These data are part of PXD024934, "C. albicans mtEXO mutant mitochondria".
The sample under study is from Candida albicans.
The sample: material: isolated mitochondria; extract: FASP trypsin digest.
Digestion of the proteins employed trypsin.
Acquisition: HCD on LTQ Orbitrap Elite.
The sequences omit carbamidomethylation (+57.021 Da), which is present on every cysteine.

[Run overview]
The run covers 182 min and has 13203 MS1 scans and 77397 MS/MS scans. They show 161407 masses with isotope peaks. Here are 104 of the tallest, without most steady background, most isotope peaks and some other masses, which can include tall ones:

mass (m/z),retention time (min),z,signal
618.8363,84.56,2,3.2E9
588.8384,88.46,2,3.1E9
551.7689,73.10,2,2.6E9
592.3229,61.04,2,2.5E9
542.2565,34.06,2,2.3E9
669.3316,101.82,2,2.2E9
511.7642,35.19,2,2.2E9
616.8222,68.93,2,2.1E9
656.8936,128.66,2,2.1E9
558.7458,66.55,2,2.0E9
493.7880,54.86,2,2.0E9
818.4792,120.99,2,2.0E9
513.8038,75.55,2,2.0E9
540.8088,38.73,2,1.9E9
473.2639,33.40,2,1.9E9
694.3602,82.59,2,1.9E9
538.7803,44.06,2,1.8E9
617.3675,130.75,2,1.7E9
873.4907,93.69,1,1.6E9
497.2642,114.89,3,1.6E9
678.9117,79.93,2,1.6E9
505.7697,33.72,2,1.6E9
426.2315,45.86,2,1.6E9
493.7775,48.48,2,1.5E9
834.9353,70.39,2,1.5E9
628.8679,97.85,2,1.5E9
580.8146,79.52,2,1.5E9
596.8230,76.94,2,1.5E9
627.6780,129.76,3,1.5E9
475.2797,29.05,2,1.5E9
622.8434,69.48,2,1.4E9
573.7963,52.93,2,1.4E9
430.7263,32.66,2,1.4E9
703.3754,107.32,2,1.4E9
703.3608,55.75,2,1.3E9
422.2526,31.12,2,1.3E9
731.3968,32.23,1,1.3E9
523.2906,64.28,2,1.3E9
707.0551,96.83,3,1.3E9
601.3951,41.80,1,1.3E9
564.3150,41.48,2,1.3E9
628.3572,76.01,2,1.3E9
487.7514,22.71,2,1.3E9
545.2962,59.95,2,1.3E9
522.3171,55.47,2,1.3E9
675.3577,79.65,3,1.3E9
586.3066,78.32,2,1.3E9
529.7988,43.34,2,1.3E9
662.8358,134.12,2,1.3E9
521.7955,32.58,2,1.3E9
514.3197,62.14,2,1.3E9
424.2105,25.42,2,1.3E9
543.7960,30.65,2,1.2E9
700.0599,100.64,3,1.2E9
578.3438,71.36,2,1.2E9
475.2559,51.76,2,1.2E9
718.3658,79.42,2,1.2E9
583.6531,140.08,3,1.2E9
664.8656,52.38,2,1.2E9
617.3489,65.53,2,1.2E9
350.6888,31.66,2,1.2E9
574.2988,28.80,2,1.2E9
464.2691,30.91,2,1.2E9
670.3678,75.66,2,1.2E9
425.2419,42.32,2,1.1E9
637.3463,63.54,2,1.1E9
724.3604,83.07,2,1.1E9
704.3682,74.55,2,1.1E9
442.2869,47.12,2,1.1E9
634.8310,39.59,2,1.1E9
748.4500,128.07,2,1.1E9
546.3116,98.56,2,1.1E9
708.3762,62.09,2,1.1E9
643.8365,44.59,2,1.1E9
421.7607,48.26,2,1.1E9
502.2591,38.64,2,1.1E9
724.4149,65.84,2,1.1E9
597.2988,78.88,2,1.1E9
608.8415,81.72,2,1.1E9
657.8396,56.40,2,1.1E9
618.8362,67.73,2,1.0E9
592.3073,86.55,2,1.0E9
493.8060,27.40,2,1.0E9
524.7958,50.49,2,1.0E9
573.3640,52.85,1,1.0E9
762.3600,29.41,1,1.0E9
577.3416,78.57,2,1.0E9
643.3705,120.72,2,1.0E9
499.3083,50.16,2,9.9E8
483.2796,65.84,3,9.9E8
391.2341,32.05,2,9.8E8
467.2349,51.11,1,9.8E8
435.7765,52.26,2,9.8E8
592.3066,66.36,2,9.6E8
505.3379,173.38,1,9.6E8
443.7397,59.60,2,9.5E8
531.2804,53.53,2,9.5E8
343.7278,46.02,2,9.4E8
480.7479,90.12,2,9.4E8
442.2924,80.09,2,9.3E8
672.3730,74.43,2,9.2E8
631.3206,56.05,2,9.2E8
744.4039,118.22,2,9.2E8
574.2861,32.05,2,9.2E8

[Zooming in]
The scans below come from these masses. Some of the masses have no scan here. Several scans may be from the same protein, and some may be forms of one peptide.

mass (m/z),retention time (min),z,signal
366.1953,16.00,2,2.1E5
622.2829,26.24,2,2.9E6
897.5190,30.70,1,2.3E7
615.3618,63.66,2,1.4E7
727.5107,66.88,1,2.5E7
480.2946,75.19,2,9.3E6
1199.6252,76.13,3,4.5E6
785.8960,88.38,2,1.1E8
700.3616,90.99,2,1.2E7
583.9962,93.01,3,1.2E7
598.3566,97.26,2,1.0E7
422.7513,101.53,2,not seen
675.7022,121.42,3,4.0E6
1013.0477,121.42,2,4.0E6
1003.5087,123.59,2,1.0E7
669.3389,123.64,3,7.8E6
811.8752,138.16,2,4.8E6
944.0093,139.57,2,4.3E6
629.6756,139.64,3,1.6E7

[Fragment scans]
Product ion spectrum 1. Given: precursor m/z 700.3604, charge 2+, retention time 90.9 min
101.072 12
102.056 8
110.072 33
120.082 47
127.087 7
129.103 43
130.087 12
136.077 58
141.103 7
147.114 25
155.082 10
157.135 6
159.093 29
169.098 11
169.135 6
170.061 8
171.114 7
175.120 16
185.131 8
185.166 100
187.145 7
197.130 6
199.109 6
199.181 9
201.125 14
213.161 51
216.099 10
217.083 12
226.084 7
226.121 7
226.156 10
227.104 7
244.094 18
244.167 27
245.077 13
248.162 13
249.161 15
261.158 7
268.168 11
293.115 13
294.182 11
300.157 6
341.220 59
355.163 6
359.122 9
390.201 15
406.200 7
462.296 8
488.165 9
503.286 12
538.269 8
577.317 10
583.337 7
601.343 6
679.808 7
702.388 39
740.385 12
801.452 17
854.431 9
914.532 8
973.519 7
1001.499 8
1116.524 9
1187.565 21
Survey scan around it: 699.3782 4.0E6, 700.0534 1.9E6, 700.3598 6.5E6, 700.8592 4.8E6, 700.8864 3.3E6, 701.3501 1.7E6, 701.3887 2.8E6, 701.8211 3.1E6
Suggested sequence: VLADFNYDTITK
Match confidence: 0.99
Explained peaks:
- a2+, 185.17
- immonium Y, 136.08
- b2+, 213.16
- immonium F, 120.08
- y1-H2O+, 129.10
- y1+, 147.11
- y10+, 1187.57
- y2+, 248.16
- y1-NH3+, 130.09
- y6+, 740.39
- y5+, 577.32
- y7+, 854.43
- y9+, 1116.52
- y4+, 462.30
- y8+, 1001.50
- internal-LAD, 300.16

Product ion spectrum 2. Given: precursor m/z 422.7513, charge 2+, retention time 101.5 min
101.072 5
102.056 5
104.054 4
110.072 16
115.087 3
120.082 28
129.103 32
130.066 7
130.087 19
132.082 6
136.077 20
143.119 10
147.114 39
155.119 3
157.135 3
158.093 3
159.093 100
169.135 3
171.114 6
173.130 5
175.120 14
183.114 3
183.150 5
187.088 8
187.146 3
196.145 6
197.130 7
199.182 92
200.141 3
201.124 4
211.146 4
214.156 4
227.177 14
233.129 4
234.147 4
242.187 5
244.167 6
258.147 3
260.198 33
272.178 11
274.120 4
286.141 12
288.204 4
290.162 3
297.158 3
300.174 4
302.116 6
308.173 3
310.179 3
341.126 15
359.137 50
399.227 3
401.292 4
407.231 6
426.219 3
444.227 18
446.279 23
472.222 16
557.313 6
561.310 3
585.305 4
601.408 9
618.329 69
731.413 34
Suggested sequence: LLGDWLK
Match confidence: 0.99
Explained peaks:
- immonium W, 159.09
- a2+, 199.18
- y5+, 618.33
- internal-GDW, 359.14
- y1+, 147.11
- y6+, 731.41
- y2+, 260.20
- y1-H2O+, 129.10
- y3+, 446.28
- y1-NH3+, 130.09
- internal-LGDW, 472.22
- b2+, 227.18
- internal-LGD, 286.14
- internal-WL-CO, 272.18
- internal-LG-CO, 143.12
- internal-LG, 171.11
- a5+, 557.31
- internal-DW, 302.12
- y2-H2O+, 242.19
- internal-WL, 300.17
- b5+, 585.31
- internal-DW-CO, 274.12
- y4+, 561.31
- b4+, 399.23

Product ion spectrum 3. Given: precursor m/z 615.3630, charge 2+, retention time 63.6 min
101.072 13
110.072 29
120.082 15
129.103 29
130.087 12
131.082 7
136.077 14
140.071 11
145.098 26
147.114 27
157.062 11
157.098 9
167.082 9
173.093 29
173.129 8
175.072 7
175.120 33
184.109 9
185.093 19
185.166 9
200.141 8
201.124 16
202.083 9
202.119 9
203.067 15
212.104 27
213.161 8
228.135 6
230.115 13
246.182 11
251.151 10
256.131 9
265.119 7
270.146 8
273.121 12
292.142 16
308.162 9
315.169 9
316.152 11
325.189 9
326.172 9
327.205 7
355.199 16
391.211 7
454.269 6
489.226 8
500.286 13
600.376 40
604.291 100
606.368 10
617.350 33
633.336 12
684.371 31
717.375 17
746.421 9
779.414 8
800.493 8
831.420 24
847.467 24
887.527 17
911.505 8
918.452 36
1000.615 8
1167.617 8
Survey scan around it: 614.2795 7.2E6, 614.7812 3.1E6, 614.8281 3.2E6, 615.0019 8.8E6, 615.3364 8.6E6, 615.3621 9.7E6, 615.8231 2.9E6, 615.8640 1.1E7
Suggested sequence: QTISSIPSAVVK
Match confidence: 0.99
Explained peaks:
- y6+, 600.38
- y1-H2O+, 129.10
- y1+, 147.11
- b2-H2O+, 212.10
- y9+, 887.53
- internal-PSAV, 355.20
- b2+, 230.12
- a1+, 101.07
- y1-NH3+, 130.09
- y2+, 246.18
- b3-H2O+, 325.19
- b3-NH3+, 326.17
- internal-PSA, 256.13
- a2+, 202.12
- y8+, 800.49
- y10+, 1000.62
- internal-PSAVV, 454.27
Another precursor seems to contribute: TAIPGHVQQGGLPSPIDR (3+), giving b2+ 173.09, y1+ 175.12, y4+ 500.29, y6+ 684.37, y9+ 911.51, y11+ 1167.62

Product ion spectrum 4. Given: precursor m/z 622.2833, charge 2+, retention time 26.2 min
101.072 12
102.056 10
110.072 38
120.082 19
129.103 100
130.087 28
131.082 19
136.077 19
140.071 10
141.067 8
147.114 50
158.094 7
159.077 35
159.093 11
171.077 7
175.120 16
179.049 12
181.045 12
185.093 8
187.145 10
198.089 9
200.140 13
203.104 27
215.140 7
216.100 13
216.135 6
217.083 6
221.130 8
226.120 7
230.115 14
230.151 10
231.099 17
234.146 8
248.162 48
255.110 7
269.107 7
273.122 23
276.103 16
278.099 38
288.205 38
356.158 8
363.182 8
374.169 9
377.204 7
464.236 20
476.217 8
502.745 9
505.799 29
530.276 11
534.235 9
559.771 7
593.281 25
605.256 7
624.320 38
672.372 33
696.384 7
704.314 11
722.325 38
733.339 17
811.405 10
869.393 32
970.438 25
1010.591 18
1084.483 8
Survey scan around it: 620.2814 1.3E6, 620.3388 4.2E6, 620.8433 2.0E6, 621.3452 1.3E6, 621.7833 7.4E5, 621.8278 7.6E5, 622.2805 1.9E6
Suggested sequence: TGNTFEESETK picked at isotope +1
Match confidence: 0.99
Explained peaks:
- y1-H2O+, 129.10
- y1+, 147.11
- y2+, 248.16
- y6+, 722.33
- b2+, 159.08
- y7+, 869.39
- y1-NH3+, 130.09
- y8+, 970.44
- y5+, 593.28
- b3+, 273.12
- y4+, 464.24
- a2+, 131.08
- immonium F, 120.08
- y6-H2O+, 704.31
- immonium E, 102.06
- y2-H2O+, 230.15
- b4+, 374.17
- y9-NH3++, 534.24
- y9+, 1084.48
- b4-H2O+, 356.16
- b2-H2O+, 141.07
- b3-H2O+, 255.11
- y3+, 377.20

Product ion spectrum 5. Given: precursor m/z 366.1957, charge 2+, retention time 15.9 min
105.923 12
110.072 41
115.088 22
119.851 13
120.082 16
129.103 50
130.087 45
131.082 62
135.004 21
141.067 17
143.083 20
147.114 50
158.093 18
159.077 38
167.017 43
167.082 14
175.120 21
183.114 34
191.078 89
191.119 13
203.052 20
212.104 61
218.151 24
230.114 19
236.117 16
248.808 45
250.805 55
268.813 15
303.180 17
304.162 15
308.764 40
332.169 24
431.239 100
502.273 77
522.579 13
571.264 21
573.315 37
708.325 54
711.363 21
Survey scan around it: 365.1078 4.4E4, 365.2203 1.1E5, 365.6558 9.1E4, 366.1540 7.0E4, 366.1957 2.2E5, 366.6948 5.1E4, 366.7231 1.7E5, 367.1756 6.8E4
Suggested sequence: ASAAGAAGR
Match confidence: 0.80
Explained peaks:
- y5+, 431.24
- y6+, 502.27
- a2+, 131.08
- b3-H2O+, 212.10
- b2+, 159.08
- y7+, 573.32
- y1+, 175.12
- b3+, 230.11
- y1-NH3+, 158.09
- b2-H2O+, 141.07
- y3+, 303.18

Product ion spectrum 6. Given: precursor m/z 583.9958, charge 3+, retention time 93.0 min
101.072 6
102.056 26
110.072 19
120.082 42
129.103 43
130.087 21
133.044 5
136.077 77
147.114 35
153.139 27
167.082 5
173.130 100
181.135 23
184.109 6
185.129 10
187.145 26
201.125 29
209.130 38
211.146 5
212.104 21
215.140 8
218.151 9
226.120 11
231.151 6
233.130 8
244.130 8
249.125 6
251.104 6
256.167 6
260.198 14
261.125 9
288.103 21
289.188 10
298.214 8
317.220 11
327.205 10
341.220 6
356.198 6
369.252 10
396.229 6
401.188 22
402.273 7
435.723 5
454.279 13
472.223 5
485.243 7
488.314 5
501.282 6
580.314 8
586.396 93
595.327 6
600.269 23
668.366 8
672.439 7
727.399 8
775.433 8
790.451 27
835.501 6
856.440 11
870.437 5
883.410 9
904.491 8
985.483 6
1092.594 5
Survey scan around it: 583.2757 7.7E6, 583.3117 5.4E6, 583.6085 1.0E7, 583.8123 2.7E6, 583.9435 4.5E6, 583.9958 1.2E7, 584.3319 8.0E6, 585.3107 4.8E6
Suggested sequence: SLTIDKEQYAIEVLK
Match confidence: 0.99
Explained peaks:
- a2+, 173.13
- immonium Y, 136.08
- y1-H2O+, 129.10
- y1+, 147.11
- b2+, 201.13
- immonium E, 102.06
- y1-NH3+, 130.09
- y2+, 260.20
- y13++, 775.43
- y11++, 668.37
- y6+, 672.44
- y7+, 835.50
- immonium Q, 101.07
- y4+, 488.31
- y9+, 1092.59
Another precursor seems to contribute: YPNPLANFTK (2+), giving b2+ 261.13, b4+ 472.22, y5+ 580.31, y7+ 790.45, y8+ 904.49

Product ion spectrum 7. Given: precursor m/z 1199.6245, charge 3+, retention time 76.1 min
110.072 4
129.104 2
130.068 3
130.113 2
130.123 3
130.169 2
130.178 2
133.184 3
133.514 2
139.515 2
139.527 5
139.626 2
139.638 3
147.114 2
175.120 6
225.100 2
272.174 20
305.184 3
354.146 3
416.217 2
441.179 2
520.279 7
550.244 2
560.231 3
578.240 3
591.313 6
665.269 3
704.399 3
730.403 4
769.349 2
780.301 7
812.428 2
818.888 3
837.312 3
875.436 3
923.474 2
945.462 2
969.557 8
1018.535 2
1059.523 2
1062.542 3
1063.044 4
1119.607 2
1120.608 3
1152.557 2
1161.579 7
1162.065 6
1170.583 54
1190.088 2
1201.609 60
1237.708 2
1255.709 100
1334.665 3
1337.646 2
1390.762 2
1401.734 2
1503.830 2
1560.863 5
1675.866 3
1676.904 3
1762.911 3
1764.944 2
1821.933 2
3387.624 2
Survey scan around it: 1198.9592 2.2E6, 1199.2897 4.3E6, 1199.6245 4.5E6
Suggested sequence: no reliable match

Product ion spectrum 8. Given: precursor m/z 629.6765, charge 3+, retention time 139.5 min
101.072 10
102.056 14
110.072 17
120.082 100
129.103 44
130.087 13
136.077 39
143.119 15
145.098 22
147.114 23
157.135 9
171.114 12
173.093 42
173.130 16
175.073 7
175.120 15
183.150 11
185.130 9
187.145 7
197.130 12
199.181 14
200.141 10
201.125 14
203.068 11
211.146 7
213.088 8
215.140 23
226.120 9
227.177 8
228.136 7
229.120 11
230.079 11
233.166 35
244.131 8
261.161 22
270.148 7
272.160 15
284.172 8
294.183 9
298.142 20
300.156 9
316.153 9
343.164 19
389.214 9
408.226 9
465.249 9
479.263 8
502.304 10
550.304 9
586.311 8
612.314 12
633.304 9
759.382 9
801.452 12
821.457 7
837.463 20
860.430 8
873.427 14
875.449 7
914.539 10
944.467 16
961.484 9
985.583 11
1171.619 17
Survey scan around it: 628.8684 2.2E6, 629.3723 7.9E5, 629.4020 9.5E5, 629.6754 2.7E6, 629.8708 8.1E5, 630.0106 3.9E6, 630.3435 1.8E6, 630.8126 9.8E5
Suggested sequence: FLLDNLPLTNIDSFHK
Match confidence: 0.90
Explained peaks:
- immonium F, 120.08
- y1-H2O+, 129.10
- a2+, 233.17
- y1+, 147.11
- b2+, 261.16
- internal-IDS-H2O, 298.14
- internal-LDN, 343.16
- immonium H, 110.07
- y10+, 1171.62
- y1-NH3+, 130.09
- internal-IDS, 316.15
- y5+, 633.30
- y8+, 961.48
- y10++, 586.31
- y2+, 284.17
- y7+, 860.43
Another precursor seems to contribute: TAVALDAILNQK (2+), giving b2+ 173.09, b3+ 272.16, y3+ 389.21, y4+ 502.30, y7+ 801.45, y8+ 914.54

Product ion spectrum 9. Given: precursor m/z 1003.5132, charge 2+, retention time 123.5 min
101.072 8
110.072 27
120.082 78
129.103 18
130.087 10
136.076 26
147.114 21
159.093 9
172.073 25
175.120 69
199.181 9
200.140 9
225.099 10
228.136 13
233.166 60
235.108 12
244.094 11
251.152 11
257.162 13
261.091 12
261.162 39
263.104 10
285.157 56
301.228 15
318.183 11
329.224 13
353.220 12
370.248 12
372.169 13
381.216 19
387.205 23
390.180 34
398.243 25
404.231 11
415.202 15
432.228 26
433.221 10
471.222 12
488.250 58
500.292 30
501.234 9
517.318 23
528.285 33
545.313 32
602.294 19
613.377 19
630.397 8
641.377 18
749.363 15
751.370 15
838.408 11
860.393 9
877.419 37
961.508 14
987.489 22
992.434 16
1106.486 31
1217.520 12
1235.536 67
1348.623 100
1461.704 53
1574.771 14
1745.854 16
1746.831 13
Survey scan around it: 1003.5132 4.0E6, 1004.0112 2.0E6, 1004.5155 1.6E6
Suggested sequence: FIGNLIIENDQFNPTDR
Match confidence: 0.90
Explained peaks:
- y11+, 1348.62
- immonium F, 120.08
- y1+, 175.12
- y10+, 1235.54
- a2+, 233.17
- y4+, 488.25
- internal-IGN, 285.16
- y12+, 1461.70
- b2+, 261.16
- y7+, 877.42
- internal-QFN, 390.18
- b5-NH3+, 528.29
- b5+, 545.31
- y9+, 1106.49
- b4+, 432.23
- internal-IGNL, 398.24
- internal-GN, 172.07
- a5+, 517.32
- y5+, 602.29
- b6-NH3+, 641.38
- y15+, 1745.85
- y6+, 749.36
- b4-NH3+, 415.20
- internal-NL, 228.14
- y4-NH3+, 471.22
- y10-H2O+, 1217.52
- b3+, 318.18
- internal-EN, 244.09
- a4+, 404.23
- y7-NH3+, 860.39
- internal-NL-CO, 200.14
- immonium Q, 101.07

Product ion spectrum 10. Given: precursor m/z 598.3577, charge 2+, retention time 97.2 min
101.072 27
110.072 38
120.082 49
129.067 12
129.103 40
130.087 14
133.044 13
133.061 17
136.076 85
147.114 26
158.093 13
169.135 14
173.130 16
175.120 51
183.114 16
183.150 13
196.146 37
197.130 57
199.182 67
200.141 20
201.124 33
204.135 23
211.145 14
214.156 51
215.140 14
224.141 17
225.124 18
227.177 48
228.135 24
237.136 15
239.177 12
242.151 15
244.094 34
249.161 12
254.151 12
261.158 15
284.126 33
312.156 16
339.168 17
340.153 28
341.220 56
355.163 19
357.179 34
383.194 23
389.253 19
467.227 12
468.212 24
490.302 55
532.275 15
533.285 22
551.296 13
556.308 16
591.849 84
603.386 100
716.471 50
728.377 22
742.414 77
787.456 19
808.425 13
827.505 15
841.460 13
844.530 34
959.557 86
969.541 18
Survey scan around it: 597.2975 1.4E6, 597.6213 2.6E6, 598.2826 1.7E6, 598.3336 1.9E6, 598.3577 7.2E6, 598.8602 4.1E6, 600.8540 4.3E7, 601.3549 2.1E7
Suggested sequence: ILNLPLGDVNK
Match confidence: 0.99
Explained peaks:
- y7+, 742.41
- a2+, 199.18
- b3+, 341.22
- b2+, 227.18
- y1-H2O+, 129.10
- y1+, 147.11
- y9+, 969.54
- y2+, 261.16
- y5+, 532.28
- y1-NH3+, 130.09

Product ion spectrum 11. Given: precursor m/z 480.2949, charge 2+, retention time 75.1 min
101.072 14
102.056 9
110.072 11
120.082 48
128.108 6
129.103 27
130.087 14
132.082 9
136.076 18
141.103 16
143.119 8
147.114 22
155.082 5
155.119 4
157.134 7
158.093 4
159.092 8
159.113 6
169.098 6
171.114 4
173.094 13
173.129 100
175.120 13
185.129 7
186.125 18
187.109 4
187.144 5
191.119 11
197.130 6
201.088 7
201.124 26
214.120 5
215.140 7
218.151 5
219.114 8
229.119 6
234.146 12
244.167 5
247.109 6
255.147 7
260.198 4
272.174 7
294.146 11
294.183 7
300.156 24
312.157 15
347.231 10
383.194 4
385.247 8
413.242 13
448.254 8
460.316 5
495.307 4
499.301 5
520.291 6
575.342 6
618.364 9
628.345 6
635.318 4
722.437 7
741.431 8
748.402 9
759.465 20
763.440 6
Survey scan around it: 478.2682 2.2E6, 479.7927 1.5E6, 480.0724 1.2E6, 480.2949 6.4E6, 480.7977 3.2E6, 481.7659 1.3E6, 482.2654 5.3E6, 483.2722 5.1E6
Suggested sequence: TVALDIISK
Match confidence: 0.99
Explained peaks:
- a2+, 173.13
- y1-H2O+, 129.10
- b2+, 201.12
- internal-ALD, 300.16
- y1+, 147.11
- y7+, 759.47
- y1-NH3+, 130.09
- internal-ALDI, 413.24
- y2+, 234.15
- y3+, 347.23
- b4+, 385.25
- y5+, 575.34
- a3+, 244.17
- y4+, 460.32

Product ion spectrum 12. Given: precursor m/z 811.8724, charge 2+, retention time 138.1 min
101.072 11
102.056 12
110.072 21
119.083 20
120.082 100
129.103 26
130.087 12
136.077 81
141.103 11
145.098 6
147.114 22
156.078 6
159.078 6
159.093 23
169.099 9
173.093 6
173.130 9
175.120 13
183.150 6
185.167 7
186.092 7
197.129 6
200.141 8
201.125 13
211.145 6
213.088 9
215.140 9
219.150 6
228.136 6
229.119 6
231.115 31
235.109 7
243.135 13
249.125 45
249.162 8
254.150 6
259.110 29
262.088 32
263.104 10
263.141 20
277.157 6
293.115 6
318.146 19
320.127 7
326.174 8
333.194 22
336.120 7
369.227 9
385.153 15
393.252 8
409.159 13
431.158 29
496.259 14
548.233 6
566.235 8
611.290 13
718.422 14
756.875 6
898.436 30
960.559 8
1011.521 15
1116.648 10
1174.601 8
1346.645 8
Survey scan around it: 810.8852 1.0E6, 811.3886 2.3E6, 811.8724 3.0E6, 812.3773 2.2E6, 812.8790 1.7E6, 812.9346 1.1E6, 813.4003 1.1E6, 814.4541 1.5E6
Suggested sequence: EFGDYLSSIDYWK
Match confidence: 0.90
Explained peaks:
- immonium F, 120.08
- immonium Y, 136.08
- a2+, 249.13
- y7+, 898.44
- b2-H2O+, 259.11
- b4-H2O+, 431.16
- y1-H2O+, 129.10
- immonium W, 159.09
- y1+, 147.11
- y2+, 333.19
- y8+, 1011.52
- y3+, 496.26
- y4+, 611.29
- internal-LS, 201.13
- y1-NH3+, 130.09
- a1+, 102.06
- internal-LS-CO, 173.13
- internal-YL-CO, 249.16
- y9+, 1174.60
- y11+, 1346.65
- internal-GDY, 336.12
- internal-FGD, 320.13
- internal-ID, 229.12
- internal-YL, 277.16

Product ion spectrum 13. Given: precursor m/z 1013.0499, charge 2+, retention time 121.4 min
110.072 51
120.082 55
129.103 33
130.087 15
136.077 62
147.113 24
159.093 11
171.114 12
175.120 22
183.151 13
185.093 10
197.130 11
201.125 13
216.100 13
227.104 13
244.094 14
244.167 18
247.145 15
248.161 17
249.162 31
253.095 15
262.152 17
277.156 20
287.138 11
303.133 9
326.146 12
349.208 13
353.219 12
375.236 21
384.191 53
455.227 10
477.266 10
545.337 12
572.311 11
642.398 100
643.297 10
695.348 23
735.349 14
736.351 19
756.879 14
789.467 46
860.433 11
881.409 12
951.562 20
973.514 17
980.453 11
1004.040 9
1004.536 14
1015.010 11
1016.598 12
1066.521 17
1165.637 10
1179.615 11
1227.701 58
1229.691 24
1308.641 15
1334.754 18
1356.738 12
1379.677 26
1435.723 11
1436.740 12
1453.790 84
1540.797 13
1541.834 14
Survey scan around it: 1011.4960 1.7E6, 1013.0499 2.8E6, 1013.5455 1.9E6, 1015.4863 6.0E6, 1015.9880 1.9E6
Suggested sequence: VGLTNSPEPNNIFPGIISR
Match confidence: 0.99
Explained peaks:
- y6+, 642.40
- y13+, 1453.79
- y11+, 1227.70
- immonium F, 120.08
- y7+, 789.47
- a2+, 129.10
- y1+, 175.12
- y3+, 375.24
- y2+, 262.15
- p-NH3++, 1004.54
- internal-PE, 227.10
- internal-TN, 216.10
- internal-IS, 201.13
- y13-NH3+, 1436.74
- internal-GL, 171.11
- y12+, 1356.74
- y9+, 1016.60
- internal-PNN, 326.15
- b4-H2O+, 353.22
- y5+, 545.34
- b6+, 572.31
- internal-SP, 185.09
- p-H2O++, 1004.04
- internal-TNS, 303.13

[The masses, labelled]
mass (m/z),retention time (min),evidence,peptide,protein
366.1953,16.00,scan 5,ASAAGAAGR (uncertain),-
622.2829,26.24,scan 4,TGNTFEESETK picked at isotope +1,Nucleocytoplasmic transporter (A0A1D8PM92)
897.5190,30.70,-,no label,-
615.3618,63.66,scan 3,QTISSIPSAVVK,Nucleocytoplasmic transporter (A0A1D8PM92)
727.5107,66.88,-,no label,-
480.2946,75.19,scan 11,TVALDIISK,Nucleocytoplasmic transporter (A0A1D8PM92)
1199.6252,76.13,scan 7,no label,-
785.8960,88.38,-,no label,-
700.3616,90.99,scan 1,VLADFNYDTITK,Nucleocytoplasmic transporter (A0A1D8PM92)
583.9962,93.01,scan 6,SLTIDKEQYAIEVLK,Nucleocytoplasmic transporter (A0A1D8PM92)
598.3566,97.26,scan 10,ILNLPLGDVNK,Nucleocytoplasmic transporter (A0A1D8PM92)
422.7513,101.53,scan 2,LLGDWLK,Nucleocytoplasmic transporter (A0A1D8PM92)
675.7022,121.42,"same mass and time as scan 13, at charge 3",VGLTNSPEPNNIFPGIISR,ARP5
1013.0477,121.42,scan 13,VGLTNSPEPNNIFPGIISR,ARP5
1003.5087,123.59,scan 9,FIGNLIIENDQFNPTDR,Nucleocytoplasmic transporter (A0A1D8PM92)
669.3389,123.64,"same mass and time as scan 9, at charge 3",FIGNLIIENDQFNPTDR,Nucleocytoplasmic transporter (A0A1D8PM92)
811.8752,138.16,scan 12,EFGDYLSSIDYWK,Nucleocytoplasmic transporter (A0A1D8PM92)
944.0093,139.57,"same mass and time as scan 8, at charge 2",FLLDNLPLTNIDSFHK,Nucleocytoplasmic transporter (A0A1D8PM92)
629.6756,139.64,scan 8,FLLDNLPLTNIDSFHK,Nucleocytoplasmic transporter (A0A1D8PM92)

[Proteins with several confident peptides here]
- Scans 1, 2, 3, 4, 6, 8, 9, 10, 11 and 12: 10 peptides of Nucleocytoplasmic transporter (CAALFM_C405180CA, A0A1D8PM92). These scans cover residues 504-514, 1003-1009, 1084-1095, 1178-1202, 1234-1248, 1350-1391 and 1394-1404 of its 1415 residues.